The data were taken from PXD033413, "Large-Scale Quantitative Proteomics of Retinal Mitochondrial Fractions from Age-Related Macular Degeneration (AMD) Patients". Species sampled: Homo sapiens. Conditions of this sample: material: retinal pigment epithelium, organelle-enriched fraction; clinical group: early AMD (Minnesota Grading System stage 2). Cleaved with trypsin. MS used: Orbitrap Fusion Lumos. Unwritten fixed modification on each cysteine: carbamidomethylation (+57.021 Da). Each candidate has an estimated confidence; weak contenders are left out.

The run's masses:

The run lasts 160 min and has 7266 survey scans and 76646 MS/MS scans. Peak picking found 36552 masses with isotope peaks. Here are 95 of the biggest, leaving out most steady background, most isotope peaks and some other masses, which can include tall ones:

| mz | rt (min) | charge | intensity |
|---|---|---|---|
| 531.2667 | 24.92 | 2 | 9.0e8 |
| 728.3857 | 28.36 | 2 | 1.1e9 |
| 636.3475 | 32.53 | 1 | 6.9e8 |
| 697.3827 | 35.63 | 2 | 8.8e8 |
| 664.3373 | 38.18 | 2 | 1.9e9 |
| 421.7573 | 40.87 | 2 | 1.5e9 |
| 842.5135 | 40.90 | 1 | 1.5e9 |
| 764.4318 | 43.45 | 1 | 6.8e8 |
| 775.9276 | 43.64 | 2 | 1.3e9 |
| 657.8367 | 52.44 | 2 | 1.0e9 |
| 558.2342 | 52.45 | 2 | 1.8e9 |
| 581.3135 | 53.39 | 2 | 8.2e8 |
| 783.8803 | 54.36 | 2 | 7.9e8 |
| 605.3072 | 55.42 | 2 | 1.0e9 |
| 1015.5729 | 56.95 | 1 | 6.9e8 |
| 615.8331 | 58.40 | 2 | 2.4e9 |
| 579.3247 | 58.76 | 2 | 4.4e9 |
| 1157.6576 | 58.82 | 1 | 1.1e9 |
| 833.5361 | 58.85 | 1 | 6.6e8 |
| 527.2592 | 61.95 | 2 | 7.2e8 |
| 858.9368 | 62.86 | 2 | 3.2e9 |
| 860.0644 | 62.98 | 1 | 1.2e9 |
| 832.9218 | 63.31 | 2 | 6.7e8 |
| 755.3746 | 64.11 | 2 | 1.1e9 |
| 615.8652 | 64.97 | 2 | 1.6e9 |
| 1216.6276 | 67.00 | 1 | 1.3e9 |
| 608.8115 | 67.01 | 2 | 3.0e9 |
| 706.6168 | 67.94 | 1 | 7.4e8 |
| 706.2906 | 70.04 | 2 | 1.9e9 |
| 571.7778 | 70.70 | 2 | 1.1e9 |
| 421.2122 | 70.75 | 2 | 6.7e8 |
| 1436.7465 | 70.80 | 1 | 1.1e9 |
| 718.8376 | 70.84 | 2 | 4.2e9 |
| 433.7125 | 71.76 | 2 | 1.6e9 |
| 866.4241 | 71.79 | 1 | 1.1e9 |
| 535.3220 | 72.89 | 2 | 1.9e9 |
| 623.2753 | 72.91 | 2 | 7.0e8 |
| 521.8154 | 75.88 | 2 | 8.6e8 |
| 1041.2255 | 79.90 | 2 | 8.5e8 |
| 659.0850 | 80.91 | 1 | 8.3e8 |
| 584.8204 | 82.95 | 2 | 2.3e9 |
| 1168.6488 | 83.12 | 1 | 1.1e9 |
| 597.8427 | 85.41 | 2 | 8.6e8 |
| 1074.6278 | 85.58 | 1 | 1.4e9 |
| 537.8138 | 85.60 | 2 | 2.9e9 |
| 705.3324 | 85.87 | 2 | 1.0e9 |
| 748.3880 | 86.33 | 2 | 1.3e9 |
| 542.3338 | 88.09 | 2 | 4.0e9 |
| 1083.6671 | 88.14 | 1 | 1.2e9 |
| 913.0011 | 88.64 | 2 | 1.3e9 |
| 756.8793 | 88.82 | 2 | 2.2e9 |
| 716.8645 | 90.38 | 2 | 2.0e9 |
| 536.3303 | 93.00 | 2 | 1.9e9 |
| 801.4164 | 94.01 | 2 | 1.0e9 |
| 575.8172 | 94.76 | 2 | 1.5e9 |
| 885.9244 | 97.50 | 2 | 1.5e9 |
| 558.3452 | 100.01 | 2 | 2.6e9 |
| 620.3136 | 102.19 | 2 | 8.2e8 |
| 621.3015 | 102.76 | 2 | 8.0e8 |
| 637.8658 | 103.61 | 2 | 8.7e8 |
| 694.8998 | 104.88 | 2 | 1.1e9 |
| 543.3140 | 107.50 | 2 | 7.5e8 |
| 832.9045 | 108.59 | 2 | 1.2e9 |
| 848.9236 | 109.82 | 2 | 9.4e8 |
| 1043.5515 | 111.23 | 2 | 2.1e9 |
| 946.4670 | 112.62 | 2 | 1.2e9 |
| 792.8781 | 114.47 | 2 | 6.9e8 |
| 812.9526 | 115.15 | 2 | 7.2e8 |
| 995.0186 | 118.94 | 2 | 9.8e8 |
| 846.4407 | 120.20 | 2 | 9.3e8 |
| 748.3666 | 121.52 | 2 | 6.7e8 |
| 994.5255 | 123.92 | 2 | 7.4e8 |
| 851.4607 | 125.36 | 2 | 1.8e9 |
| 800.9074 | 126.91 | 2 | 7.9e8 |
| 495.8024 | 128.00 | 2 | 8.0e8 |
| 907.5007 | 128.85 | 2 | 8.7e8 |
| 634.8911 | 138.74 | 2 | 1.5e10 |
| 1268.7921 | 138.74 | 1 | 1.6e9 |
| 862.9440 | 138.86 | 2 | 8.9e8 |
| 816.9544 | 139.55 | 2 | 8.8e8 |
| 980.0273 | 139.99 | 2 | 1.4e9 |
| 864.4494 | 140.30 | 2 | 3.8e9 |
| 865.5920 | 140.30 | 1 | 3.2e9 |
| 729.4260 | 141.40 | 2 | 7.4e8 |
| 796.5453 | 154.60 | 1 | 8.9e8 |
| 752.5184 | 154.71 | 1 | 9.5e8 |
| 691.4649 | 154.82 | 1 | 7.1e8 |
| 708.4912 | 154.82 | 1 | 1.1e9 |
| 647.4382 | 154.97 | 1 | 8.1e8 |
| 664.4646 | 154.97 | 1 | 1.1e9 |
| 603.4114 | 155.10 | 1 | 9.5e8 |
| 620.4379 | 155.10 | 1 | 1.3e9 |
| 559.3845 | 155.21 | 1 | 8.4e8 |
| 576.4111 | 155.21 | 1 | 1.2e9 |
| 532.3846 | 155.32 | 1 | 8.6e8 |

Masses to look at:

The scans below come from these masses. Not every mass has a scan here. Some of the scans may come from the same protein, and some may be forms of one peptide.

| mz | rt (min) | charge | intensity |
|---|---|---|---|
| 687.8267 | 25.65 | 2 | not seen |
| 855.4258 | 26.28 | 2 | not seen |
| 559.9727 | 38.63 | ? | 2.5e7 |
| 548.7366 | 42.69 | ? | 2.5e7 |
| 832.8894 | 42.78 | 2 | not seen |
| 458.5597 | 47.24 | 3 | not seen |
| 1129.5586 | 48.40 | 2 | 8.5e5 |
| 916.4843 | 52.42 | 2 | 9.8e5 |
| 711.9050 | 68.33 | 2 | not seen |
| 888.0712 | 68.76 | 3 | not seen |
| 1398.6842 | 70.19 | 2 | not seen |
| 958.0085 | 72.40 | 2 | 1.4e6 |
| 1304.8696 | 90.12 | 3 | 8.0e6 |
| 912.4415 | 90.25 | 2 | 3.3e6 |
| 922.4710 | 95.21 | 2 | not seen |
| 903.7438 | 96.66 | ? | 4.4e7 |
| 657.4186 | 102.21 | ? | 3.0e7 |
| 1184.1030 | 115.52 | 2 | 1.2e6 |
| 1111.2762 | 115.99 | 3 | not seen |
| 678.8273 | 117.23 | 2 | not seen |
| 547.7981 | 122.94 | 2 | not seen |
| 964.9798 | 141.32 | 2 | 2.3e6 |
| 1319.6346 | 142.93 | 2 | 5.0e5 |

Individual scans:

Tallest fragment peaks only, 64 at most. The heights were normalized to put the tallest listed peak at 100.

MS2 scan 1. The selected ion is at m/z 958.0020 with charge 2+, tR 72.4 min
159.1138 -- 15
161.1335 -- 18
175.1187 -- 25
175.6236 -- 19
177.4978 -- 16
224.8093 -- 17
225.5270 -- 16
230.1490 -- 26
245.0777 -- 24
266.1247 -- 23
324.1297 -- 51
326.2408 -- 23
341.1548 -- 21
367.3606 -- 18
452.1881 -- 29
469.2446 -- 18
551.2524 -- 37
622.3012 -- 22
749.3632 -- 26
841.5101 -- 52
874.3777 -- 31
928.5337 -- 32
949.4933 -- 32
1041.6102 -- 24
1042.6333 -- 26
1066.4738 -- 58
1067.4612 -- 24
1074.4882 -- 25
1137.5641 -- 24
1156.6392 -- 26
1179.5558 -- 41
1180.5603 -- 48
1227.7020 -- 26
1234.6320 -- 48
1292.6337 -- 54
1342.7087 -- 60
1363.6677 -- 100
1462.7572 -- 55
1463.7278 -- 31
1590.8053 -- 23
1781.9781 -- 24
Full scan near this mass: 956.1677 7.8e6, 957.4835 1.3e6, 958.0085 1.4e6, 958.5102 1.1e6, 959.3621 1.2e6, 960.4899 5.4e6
Labelled peaks: y8 at 841.5101 | y9 at 928.5337 | y10 at 1041.6102 | y11 at 1156.6392 | y12 at 1227.7020 | y13 at 1342.7087 | b2 at 245.0777 | b8 at 874.3777 | b10 at 1074.4882 | prec-17(2+) at 949.4933
Possible peptides:
#1 EDVTKDADLSPVNASIIK | high, 90%
Source protein: Multiple PDZ domain protein (MPDZ, O75970)
Looks chimeric with: EGHQVALLSGEMMVEQR, charge 2, m/z 957.46; its peaks: y1 at 175.1187 | b3 at 324.1297 | b4 at 452.1881 | b5 at 551.2524 | y11 at 1292.6337 | y12 at 1363.6677

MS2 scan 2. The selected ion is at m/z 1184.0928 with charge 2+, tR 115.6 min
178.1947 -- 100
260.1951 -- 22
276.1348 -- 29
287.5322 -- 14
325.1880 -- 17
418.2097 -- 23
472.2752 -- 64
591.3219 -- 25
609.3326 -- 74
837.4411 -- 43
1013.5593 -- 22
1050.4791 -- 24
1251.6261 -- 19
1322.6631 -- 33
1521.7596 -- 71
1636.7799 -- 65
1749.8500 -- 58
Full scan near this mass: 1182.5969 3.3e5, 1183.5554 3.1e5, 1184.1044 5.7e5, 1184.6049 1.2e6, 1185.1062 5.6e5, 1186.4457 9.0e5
Labelled peaks: y2 at 260.1951 | y4 at 472.2752 | y5 at 609.3326 | y7 at 837.4411 | y11 at 1251.6261 | y12 at 1322.6631 | y14 at 1521.7596 | y15 at 1636.7799 | y16 at 1749.8500 | b4 at 418.2097 | y5-18 at 591.3219 | internal-FQ at 276.1348
Possible peptides:
#1 AAFQSLLDAQADEAVLDHPDLK | high, 90%
Source protein: COMM domain-containing protein 3 (COMMD3, Q9UBI1)

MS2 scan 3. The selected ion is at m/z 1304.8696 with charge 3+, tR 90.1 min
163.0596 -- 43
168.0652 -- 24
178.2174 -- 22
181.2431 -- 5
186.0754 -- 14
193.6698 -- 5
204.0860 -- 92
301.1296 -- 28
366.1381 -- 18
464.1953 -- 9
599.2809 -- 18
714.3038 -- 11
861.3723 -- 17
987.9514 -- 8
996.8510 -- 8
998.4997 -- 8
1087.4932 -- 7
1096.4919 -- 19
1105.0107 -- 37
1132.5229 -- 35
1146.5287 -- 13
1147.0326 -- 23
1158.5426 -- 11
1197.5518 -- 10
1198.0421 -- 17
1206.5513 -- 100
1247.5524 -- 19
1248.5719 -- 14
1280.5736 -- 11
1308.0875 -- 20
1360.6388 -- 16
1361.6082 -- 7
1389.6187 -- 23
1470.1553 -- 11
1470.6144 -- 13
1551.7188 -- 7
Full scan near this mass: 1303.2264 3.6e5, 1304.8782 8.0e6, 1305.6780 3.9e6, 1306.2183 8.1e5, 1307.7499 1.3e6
Labelled peaks: y5 at 599.2809 | y6 at 714.3038 | y7 at 861.3723 | y10 at 1132.5229 | y11 at 1247.5524 | y12 at 1360.6388 | b2 at 301.1296 | b3 at 464.1953 | HexNAc-2H2O at 168.0652 | HexNAc-H2O at 186.0754 | HexNAc at 204.0860 | HexHexNAc at 366.1381 | Y0(2+) at 1105.0107 | Y1(2+) at 1206.5513 | Y2(2+) at 1308.0875 | Y4(2+) at 1470.1553
Possible peptides:
#1 YHYN(HexNAc2Hex8)GTLLDGTLFDSSYSR picked at isotope +1 | high, 90%
Source protein: Peptidyl-prolyl cis-trans isomerase FKBP9 (FKBP9, O95302)

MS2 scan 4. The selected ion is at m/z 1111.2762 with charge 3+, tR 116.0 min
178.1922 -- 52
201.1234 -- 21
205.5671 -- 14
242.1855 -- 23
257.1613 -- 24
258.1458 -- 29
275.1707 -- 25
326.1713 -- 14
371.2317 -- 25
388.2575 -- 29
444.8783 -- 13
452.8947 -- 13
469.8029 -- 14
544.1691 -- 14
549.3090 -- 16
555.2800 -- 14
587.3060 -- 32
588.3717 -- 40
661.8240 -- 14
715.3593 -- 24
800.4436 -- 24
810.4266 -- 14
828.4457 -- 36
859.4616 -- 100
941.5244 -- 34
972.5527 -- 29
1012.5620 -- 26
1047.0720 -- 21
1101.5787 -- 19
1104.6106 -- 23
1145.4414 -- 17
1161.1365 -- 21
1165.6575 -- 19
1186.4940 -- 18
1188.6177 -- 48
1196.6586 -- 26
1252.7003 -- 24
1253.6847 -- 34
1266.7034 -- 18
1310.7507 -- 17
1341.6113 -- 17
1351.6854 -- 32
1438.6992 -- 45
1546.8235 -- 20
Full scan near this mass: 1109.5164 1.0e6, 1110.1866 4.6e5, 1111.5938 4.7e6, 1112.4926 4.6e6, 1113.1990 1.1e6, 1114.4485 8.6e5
Labelled peaks: y2 at 275.1707 | y3 at 388.2575 | y5 at 588.3717 | y10 at 1165.6575 | y11 at 1266.7034 | y19(2+) at 1047.0720 | y23(2+) at 1252.7003 | b2 at 242.1855 | b3 at 371.2317 | b5 at 587.3060 | b6 at 715.3593 | b7 at 828.4457 | b8 at 941.5244 | b9 at 1012.5620 | y2-18 at 257.1613 | y2-17 at 258.1458 | b7-18 at 810.4266
Possible peptides:
#1 LKETDQILAINGQALDQTITHQQAISILQK | high, 90%
Source protein: Multiple PDZ domain protein (MPDZ, O75970)

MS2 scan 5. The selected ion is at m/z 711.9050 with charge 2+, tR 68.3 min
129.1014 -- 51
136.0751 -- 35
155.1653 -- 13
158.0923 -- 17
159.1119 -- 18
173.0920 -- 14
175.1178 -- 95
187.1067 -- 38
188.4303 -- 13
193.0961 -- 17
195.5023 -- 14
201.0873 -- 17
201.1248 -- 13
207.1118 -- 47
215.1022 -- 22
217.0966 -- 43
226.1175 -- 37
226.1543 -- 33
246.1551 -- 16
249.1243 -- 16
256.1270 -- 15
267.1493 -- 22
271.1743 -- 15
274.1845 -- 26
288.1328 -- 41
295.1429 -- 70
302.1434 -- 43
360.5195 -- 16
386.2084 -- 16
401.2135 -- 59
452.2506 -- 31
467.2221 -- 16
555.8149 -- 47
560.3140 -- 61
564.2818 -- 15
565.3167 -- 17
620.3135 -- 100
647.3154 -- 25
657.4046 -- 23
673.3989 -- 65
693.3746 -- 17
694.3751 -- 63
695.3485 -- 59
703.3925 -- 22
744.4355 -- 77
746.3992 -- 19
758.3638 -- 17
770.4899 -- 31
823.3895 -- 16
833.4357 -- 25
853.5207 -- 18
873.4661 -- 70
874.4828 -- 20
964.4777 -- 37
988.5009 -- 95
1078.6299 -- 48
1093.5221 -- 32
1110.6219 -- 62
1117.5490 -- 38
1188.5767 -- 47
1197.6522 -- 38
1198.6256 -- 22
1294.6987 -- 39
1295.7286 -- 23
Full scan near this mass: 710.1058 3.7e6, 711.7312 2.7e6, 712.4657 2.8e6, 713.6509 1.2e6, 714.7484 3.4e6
Labelled peaks: y1 at 175.1178 | y6 at 657.4046 | y7 at 770.4899 | y10 at 1110.6219 | y10(2+) at 555.8149 | y11 at 1197.6522 | y12 at 1294.6987 | b2 at 226.1543 | y1-17 at 158.0923 | y2-17 at 271.1743 | prec-17(2+) at 703.3925
Possible peptides:
#1 KPSPQDIAQAVLR | very high, 99%
Source protein: E3 ubiquitin-protein ligase RNF213 (RNF213, Q63HN8)

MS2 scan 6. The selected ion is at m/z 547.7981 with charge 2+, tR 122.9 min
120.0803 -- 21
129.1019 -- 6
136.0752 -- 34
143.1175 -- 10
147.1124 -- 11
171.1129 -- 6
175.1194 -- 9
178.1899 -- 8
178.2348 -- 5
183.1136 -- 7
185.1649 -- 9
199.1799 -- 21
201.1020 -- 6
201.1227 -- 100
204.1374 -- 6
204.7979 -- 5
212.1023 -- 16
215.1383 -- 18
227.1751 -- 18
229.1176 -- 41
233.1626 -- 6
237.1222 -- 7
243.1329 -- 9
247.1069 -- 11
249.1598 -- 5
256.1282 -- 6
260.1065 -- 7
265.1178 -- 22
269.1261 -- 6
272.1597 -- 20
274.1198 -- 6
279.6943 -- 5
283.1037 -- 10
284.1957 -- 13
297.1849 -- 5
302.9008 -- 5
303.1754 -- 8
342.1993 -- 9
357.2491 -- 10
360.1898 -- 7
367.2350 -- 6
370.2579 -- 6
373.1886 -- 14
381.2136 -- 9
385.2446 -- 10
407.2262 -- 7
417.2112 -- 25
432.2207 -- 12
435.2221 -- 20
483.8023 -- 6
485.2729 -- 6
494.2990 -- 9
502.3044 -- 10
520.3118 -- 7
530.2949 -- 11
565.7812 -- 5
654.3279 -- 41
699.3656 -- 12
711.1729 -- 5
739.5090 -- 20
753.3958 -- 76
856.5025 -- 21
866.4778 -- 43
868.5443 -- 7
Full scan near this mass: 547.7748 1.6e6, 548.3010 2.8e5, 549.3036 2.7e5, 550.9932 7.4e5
Labelled peaks: y1 at 147.1124 | y3 at 381.2136 | y4 at 494.2990 | y5 at 654.3279 | y6 at 753.3958 | y7 at 866.4778 | b2 at 229.1176 | b3 at 342.1993 | y1-18 at 129.1019 | a2 at 201.1227 | internal-IVC at 373.1886 | F immonium at 120.0803
Possible peptides:
#1 DLIVCLFSK | very high, 99%
Source protein: Unconventional myosin-Id (MYO1D, O94832)

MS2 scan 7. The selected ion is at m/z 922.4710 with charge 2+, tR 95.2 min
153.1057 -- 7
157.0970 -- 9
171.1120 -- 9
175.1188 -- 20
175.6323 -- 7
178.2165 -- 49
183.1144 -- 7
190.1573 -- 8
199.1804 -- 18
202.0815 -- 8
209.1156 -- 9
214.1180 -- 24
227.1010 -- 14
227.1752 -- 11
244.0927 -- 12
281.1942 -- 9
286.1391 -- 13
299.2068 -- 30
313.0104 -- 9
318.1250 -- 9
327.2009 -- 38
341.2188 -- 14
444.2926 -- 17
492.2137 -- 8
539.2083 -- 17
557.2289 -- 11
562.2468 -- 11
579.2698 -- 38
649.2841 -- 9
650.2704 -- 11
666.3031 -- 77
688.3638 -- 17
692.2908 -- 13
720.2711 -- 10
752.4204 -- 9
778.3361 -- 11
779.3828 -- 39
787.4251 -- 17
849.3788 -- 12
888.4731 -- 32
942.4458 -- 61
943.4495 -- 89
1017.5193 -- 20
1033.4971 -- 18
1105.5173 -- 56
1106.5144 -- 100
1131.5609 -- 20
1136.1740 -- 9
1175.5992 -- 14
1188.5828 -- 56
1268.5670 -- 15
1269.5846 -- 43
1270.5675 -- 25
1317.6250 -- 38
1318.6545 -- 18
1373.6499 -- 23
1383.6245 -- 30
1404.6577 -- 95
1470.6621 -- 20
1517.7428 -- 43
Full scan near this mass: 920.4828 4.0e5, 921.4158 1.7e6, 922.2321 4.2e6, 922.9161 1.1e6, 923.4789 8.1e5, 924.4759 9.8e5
Labelled peaks: y1 at 175.1188 | y6 at 688.3638 | y7 at 787.4251 | y8 at 888.4731 | y9 at 1017.5193 | y10 at 1131.5609 | y11 at 1188.5828 | y12 at 1317.6250 | y13 at 1404.6577 | y14 at 1517.7428 | b2 at 157.0970 | b3 at 214.1180 | b4 at 327.2009 | a4 at 299.2068
Possible peptides:
#1 GVGIISEGNETVED(me)IAAR | very low, 20%
#2 GVGIISEGNETVE(me)DIAAR | very low, 20%
#3 GVGIISEGNETVEDIAAR(me) | very low, 5%
Source protein: Sodium/potassium-transporting ATPase subunit alpha-1 (ATP1A1, P05023) (or a close relative), if the peptide is right

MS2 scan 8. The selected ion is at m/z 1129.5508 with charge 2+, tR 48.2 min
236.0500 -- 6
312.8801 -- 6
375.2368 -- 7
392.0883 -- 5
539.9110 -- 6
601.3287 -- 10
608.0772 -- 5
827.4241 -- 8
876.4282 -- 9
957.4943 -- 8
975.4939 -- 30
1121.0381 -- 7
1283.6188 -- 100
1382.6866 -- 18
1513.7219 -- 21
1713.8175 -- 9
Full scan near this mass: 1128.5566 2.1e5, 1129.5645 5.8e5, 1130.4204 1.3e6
Labelled peaks: y3 at 375.2368 | y5 at 601.3287 | y7 at 827.4241 | y12 at 1283.6188 | y13 at 1382.6866 | y14 at 1513.7219 | y16 at 1713.8175 | b8 at 876.4282 | b9 at 975.4939 | b9-18 at 957.4943 | prec-17(2+) at 1121.0381
Possible peptides:
#1 KNSSQSLMVPQSGSPEPESIR | high, 90%
Source protein: Multiple PDZ domain protein (MPDZ, O75970)

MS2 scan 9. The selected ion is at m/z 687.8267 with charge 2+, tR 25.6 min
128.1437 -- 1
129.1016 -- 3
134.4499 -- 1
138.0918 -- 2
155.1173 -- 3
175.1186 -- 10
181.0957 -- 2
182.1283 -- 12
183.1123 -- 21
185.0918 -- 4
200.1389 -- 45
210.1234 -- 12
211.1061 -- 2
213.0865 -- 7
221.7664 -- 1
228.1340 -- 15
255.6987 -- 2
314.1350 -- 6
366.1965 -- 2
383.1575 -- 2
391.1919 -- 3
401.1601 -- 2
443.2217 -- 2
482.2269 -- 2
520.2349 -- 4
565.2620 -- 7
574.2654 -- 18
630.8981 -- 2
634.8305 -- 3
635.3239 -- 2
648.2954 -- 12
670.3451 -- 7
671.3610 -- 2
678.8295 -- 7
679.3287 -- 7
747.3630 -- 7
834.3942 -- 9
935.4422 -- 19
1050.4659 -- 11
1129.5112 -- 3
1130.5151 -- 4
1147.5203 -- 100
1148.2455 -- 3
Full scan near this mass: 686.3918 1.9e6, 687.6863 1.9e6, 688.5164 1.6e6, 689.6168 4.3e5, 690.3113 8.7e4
Labelled peaks: y1 at 175.1186 | y3 at 391.1919 | y4 at 520.2349 | y5 at 648.2954 | y6 at 747.3630 | y7 at 834.3942 | y8 at 935.4422 | y9 at 1050.4659 | y10 at 1147.5203 | y10(2+) at 574.2654 | b2 at 228.1340 | y10-18 at 1129.5112 | y10-18(2+) at 565.2620 | b2-18 at 210.1234 | b2-17 at 211.1061 | a2 at 200.1389 | internal-PD-28 at 185.0918 | internal-PD at 213.0865 | internal-PDT at 314.1350 | y10-18 iso1 at 1130.5151
Possible peptides:
#1 QVPDTSVQETDR | very high, 99%
Source protein: ER membrane protein complex subunit 4 (EMC4, Q5J8M3)

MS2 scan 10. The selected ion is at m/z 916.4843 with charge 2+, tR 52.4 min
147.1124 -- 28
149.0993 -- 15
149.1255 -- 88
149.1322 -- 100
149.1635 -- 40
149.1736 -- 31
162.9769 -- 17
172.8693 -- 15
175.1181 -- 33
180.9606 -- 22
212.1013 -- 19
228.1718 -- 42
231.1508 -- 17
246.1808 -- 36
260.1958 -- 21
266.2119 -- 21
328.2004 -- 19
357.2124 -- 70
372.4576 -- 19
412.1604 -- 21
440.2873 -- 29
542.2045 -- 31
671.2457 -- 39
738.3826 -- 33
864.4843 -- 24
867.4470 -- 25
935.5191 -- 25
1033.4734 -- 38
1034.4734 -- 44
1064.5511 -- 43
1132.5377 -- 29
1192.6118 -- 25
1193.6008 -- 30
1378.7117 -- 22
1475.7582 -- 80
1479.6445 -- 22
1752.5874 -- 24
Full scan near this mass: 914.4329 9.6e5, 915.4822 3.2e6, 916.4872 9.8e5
Labelled peaks: y1 at 147.1124 | y2 at 260.1958 | y8 at 864.4843 | y9 at 935.5191 | y10 at 1064.5511 | y11 at 1192.6118 | y13 at 1378.7117 | y14 at 1475.7582 | y14(2+) at 738.3826 | b2 at 228.1718 | b3 at 357.2124
Possible peptides:
#1 VKEPSVQEATSTSDILK | very high, 99%
Source protein: Serine/arginine repetitive matrix protein 1 (SRRM1, Q8IYB3)

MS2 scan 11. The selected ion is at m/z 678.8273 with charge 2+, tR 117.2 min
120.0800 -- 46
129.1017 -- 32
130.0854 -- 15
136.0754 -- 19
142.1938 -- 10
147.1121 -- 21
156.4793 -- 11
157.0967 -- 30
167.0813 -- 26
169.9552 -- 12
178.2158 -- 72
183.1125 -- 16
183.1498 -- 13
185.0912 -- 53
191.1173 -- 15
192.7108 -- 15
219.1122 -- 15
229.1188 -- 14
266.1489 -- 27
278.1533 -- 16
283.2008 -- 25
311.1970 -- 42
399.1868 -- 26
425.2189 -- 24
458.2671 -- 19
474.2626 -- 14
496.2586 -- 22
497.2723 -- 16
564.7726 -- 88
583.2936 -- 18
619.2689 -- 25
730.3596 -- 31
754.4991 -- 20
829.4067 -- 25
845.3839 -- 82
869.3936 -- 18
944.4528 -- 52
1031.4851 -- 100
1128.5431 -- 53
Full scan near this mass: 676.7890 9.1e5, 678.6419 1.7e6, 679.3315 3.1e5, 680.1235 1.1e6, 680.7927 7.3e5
Labelled peaks: y1 at 147.1121 | y2 at 278.1533 | y3 at 425.2189 | y4 at 496.2586 | y5 at 583.2936 | y6 at 730.3596 | y7 at 845.3839 | y8 at 944.4528 | y9 at 1031.4851 | y10 at 1128.5431 | y10(2+) at 564.7726 | b2 at 229.1188 | y1-18 at 129.1017 | y1-17 at 130.0854 | internal-PS-28 at 157.0967 | internal-PS-18 at 167.0813 | internal-PS at 185.0912 | internal-AF-28 at 191.1173 | internal-AF at 219.1122 | internal-DPSV at 399.1868 | F immonium at 120.0800
Possible peptides:
#1 LDPSVDFSAFMK | very high, 99%
Source protein: E3 ubiquitin-protein ligase RNF213 (RNF213, Q63HN8)

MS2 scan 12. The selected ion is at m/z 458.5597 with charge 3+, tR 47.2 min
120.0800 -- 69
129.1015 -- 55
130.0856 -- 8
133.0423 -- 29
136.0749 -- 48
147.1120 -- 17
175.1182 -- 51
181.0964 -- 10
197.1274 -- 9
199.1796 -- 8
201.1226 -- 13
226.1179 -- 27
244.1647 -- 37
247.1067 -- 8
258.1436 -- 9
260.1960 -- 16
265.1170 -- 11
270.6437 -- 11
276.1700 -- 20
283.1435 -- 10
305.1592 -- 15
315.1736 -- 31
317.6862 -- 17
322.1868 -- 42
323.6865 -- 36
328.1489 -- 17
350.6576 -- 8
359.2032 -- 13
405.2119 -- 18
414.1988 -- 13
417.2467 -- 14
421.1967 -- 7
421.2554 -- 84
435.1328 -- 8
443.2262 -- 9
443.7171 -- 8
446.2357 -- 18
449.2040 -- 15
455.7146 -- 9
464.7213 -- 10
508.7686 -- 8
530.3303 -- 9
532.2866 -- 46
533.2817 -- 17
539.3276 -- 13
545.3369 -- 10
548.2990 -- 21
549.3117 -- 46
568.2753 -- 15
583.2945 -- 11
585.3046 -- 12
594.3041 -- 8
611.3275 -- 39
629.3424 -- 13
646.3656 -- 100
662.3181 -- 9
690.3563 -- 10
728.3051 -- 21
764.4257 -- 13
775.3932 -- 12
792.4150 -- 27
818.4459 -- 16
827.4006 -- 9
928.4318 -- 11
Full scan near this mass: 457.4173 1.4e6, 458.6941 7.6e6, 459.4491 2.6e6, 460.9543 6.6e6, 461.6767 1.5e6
Labelled peaks: y1 at 175.1182 | y2 at 322.1868 | y3 at 421.2554 | y4 at 549.3117 | y5 at 646.3656 | y5(2+) at 323.6865 | b2 at 276.1700 | b3 at 405.2119 | b4 at 568.2753 | b5 at 728.3051 | y2-17 at 305.1592 | y4-17 at 532.2866 | y5-17 at 629.3424 | y5-17(2+) at 315.1736 | internal-PQ at 226.1179 | internal-KE at 258.1436 | F immonium at 120.0800 | C(cam) immonium at 133.0423 | Y immonium at 136.0749
Possible peptides:
#1 FKEYCPQVFR | very high, 98%
Source protein: Phosphatidylinositol 5-phosphate 4-kinase type-2 gamma (PIP4K2C, Q8TBX8)

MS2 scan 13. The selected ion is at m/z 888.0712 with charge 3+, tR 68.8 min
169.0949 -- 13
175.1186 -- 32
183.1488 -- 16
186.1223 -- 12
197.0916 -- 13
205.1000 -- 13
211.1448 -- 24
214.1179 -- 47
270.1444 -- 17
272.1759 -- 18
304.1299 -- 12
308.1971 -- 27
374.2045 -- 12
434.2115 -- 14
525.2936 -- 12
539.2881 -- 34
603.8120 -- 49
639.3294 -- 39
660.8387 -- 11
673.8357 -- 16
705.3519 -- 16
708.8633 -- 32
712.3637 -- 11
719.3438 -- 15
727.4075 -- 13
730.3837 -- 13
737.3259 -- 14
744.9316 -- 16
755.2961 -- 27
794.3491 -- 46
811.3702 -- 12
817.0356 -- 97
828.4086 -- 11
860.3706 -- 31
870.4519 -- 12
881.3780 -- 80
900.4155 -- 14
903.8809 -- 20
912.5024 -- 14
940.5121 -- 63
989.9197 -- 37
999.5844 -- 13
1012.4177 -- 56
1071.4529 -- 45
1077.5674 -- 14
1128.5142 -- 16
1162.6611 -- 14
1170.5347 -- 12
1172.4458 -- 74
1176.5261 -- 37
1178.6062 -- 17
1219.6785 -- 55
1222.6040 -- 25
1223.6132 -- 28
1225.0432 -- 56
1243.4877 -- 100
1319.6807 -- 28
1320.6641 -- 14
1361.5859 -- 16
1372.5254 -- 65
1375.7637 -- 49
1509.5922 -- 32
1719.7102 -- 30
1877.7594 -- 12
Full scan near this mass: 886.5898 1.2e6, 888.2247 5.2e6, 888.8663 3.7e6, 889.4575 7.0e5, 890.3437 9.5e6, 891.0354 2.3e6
Labelled peaks: y1 at 175.1186 | y3 at 434.2115 | y6 at 737.3259 | y7 at 794.3491 | y8 at 881.3780 | y9 at 1012.4177 | y10 at 1172.4458 | y11 at 1243.4877 | y12 at 1372.5254 | y13 at 1509.5922 | y13(2+) at 755.2961 | y15 at 1719.7102 | y15(2+) at 860.3706 | y16(2+) at 903.8809 | y17 at 1877.7594 | y18(2+) at 989.9197 | y19(2+) at 1071.4529 | y21(2+) at 1176.5261 | y22(2+) at 1225.0432 | y22(3+) at 817.0356 | b2 at 214.1179 | b2-17 at 197.0916 | a2 at 186.1223 | internal-PL-28 at 183.1488 | internal-PL at 211.1448 | internal-PPL at 308.1971 | internal-PLY at 374.2045
Possible peptides:
#1 VNPPLYTASPLHEACMSGSSECVR | very high, 99%
Source protein: Ankyrin repeat and SOCS box protein 13 (ASB13, Q8WXK3)

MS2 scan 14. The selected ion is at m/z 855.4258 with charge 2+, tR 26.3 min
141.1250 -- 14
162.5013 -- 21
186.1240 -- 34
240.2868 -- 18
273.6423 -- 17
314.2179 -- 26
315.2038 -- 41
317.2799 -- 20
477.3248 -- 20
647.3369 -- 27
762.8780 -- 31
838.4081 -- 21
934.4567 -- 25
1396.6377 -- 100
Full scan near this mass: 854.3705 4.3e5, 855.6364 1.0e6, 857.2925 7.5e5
Labelled peaks: y3 at 315.2038 | y7 at 647.3369 | y9 at 934.4567 | y13 at 1396.6377 | y14(2+) at 762.8780 | b2 at 186.1240 | b3 at 314.2179
Possible peptides:
#1 GKKPSDYTWSSSAPAK | high, 90%
Source protein: Ankyrin repeat and SOCS box protein 13 (ASB13, Q8WXK3)

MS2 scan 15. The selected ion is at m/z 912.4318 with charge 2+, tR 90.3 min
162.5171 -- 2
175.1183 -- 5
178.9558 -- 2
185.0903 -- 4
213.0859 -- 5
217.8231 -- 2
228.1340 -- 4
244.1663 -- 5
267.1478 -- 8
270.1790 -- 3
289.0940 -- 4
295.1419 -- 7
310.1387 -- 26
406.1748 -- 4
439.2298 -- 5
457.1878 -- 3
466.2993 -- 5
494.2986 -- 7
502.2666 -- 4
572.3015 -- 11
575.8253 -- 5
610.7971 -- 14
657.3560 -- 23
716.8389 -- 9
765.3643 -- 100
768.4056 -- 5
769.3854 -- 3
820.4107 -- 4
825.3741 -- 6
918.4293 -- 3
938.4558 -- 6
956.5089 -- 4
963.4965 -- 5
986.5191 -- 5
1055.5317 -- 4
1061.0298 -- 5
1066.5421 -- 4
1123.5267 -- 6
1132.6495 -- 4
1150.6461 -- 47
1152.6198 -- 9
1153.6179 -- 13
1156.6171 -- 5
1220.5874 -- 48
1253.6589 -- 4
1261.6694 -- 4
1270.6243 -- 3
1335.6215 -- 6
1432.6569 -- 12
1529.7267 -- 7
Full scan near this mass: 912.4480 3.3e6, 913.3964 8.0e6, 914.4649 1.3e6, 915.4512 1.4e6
Labelled peaks: y1 at 175.1183 | y3 at 439.2298 | y6 at 825.3741 | y7 at 938.4558 | y9 at 1123.5267 | y10 at 1220.5874 | y10(2+) at 610.7971 | y11 at 1335.6215 | y12 at 1432.6569 | y12(2+) at 716.8389 | y13 at 1529.7267 | y13(2+) at 765.3643 | b2 at 295.1419 | a2 at 267.1478 | internal-PD-28 at 185.0903 | internal-PD at 213.0859 | internal-PPD at 310.1387
Possible peptides:
#1 FFPPDPGQLQEEYTR | very high, 99%
Source protein: FERM, ARHGEF and pleckstrin domain-containing protein 2 (FARP2, O94887)

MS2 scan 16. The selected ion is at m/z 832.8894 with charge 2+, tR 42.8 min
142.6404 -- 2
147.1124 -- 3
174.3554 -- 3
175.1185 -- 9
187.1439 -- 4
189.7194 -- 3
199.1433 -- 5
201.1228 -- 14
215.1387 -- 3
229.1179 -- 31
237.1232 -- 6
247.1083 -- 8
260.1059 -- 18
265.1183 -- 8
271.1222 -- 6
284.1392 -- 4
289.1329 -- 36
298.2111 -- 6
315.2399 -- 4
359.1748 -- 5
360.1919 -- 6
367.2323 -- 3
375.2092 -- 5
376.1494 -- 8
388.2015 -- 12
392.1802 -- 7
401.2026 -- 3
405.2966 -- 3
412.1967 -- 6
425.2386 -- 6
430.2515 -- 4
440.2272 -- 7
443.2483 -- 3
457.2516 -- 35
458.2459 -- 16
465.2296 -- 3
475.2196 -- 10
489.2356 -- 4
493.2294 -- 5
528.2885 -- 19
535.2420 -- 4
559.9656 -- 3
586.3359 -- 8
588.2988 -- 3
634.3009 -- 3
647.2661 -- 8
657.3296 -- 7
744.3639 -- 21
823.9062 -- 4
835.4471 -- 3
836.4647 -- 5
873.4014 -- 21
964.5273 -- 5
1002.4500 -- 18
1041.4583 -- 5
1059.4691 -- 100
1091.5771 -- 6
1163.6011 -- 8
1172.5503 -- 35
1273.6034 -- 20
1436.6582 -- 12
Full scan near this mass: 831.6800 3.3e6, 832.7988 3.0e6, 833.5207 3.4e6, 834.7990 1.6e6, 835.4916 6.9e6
Labelled peaks: y1 at 175.1185 | y4 at 457.2516 | y5 at 528.2885 | y6 at 657.3296 | y7 at 744.3639 | y8 at 873.4014 | y9 at 1002.4500 | y10 at 1059.4691 | y11 at 1172.5503 | y12 at 1273.6034 | y13 at 1436.6582 | b2 at 229.1179 | b3 at 392.1802 | b4 at 493.2294 | y4-17 at 440.2272 | y10-18 at 1041.4583 | b4-18 at 475.2196 | b5-18 at 588.2988 | a2 at 201.1228 | internal-TL-28 at 187.1439 | internal-TL at 215.1387 | internal-YT-28 at 237.1232 | internal-YT-18 at 247.1083 | internal-YT at 265.1183 | internal-TLGE at 401.2026
Possible peptides:
#1 VEYTLGEESEAPGQR | very high, 99%
Source protein: Eukaryotic translation initiation factor 4 gamma 1 (EIF4G1, Q04637)

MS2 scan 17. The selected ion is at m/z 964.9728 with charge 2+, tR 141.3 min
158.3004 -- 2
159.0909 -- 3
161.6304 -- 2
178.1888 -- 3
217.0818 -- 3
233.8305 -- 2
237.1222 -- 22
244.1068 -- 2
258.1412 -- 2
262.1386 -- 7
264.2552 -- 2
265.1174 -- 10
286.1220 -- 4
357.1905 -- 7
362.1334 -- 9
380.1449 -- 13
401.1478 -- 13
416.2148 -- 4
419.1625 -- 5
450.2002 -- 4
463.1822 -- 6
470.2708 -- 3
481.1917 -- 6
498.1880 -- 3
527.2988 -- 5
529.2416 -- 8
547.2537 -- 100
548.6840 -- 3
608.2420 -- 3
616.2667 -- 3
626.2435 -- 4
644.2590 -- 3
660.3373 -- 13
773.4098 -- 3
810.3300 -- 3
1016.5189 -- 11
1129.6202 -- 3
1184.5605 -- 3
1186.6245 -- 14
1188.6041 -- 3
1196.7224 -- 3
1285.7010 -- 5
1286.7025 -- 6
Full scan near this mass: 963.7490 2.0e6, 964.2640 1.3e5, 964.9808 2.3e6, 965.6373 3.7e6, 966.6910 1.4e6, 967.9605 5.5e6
Labelled peaks: y2 at 262.1386 | y4 at 450.2002 | y5 at 547.2537 | y6 at 660.3373 | y9 at 1016.5189 | y11 at 1186.6245 | y12 at 1285.7010 | b2 at 265.1174 | b3 at 380.1449 | b4 at 481.1917 | b5 at 644.2590 | y5-18 at 529.2416 | b3-18 at 362.1334 | b4-18 at 463.1822 | b5-18 at 626.2435 | a2 at 237.1222 | internal-DT at 217.0818 | internal-GW at 244.1068 | internal-PGM at 286.1220 | internal-IGW at 357.1905 | internal-PGMD at 401.1478 | W immonium at 159.0909 | y12 iso1 at 1286.7025
Possible peptides:
#1 TYDTYVGIGWLIPGMDK | very high, 99%
Source protein: Peptidyl-prolyl cis-trans isomerase FKBP9 (FKBP9, O95302)

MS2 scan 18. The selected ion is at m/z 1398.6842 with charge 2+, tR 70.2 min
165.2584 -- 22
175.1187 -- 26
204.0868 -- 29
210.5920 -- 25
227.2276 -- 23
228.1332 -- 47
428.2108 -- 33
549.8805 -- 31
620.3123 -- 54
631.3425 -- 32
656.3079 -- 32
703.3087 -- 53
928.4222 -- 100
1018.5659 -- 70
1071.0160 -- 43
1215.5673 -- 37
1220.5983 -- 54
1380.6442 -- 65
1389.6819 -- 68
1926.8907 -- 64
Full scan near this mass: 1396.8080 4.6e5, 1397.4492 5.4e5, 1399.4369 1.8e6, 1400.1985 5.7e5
Labelled peaks: y1 at 175.1187 | y5 at 631.3425 | y9 at 1018.5659 | y12 at 1380.6442 | y18 at 1926.8907 | y20(2+) at 1071.0160 | y23(2+) at 1220.5983 | b2 at 228.1332 | b4 at 428.2108 | b6 at 656.3079 | prec-18(2+) at 1389.6819
Possible peptides:
#1 NLEAVETLGSTSTICSDKTGTLTQNR | high, 90%
Source protein: Sodium/potassium-transporting ATPase subunit alpha-1 (ATP1A1, P05023) (or a close relative)

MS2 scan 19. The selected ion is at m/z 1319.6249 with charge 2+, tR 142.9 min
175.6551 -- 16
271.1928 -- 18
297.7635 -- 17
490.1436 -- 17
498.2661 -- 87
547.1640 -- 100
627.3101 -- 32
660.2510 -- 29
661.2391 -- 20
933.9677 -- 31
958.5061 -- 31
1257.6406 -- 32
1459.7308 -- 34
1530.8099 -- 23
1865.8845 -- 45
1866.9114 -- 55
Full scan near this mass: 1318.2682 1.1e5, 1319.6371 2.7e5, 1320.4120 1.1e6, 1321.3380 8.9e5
Labelled peaks: y4 at 498.2661 | y5 at 627.3101 | y8 at 958.5061 | y10 at 1257.6406 | y12 at 1459.7308 | y16 at 1865.8845 | b4 at 490.1436 | b5 at 547.1640 | b6 at 660.2510
Possible peptides:
#1 CQ(-nh3)SMGLLPTHASDWLAFIEPPER | low, 40%
Source protein: ER membrane protein complex subunit 4 (EMC4, Q5J8M3), if the peptide is right

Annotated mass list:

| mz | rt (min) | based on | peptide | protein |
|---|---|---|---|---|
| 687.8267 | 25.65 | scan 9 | QVPDTSVQETDR | EMC4 |
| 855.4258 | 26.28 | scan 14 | GKKPSDYTWSSSAPAK | ASB13 |
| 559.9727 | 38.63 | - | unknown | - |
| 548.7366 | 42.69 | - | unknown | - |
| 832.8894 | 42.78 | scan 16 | VEYTLGEESEAPGQR | EIF4G1 |
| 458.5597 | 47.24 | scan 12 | FKEYCPQVFR | PIP4K2C |
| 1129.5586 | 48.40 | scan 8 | KNSSQSLMVPQSGSPEPESIR | MPDZ |
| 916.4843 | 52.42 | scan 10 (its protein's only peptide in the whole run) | VKEPSVQEATSTSDILK | SRRM1 (rests on one peptide) |
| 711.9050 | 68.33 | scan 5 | KPSPQDIAQAVLR | RNF213 |
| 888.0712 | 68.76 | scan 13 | VNPPLYTASPLHEACMSGSSECVR | ASB13 |
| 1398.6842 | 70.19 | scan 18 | NLEAVETLGSTSTICSDKTGTLTQNR | ATP1A1 (or a close relative) |
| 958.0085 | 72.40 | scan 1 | EDVTKDADLSPVNASIIK | MPDZ |
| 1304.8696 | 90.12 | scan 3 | YHYN(HexNAc2Hex8)GTLLDGTLFDSSYSR picked at isotope +1 | FKBP9 |
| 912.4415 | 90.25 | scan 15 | FFPPDPGQLQEEYTR | FARP2 |
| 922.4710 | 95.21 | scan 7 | GVGIISEGNETVED(me)IAAR (only a guess) | ATP1A1 (or a close relative), if the peptide is right |
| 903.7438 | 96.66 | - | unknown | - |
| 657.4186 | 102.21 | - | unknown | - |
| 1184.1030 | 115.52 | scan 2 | AAFQSLLDAQADEAVLDHPDLK | COMMD3 |
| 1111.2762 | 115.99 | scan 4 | LKETDQILAINGQALDQTITHQQAISILQK | MPDZ |
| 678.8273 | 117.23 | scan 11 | LDPSVDFSAFMK | RNF213 |
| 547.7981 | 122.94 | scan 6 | DLIVCLFSK | MYO1D |
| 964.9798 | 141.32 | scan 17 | TYDTYVGIGWLIPGMDK | FKBP9 |
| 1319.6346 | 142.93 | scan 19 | CQ(-nh3)SMGLLPTHASDWLAFIEPPER (only a guess) | EMC4, if the peptide is right |

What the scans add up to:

- Scans 1, 4 and 8: 3 peptides of Multiple PDZ domain protein (MPDZ, O75970). These scans cover residues 182-211, 474-491 and 1582-1602 of its 2070 residues.
- Scans 3 and 17: 2 peptides of Peptidyl-prolyl cis-trans isomerase FKBP9 (FKBP9, O95302). These scans cover residues 192-208 and 283-301 of its 570 residues.
- Scans 5 and 11: 2 peptides of E3 ubiquitin-protein ligase RNF213 (RNF213, Q63HN8). These scans cover residues 1479-1490 and 2973-2985 of its 5207 residues.
- Scans 13 and 14: 2 peptides of Ankyrin repeat and SOCS box protein 13 (ASB13, Q8WXK3). These scans cover residues 111-134 and 215-230 of its 278 residues.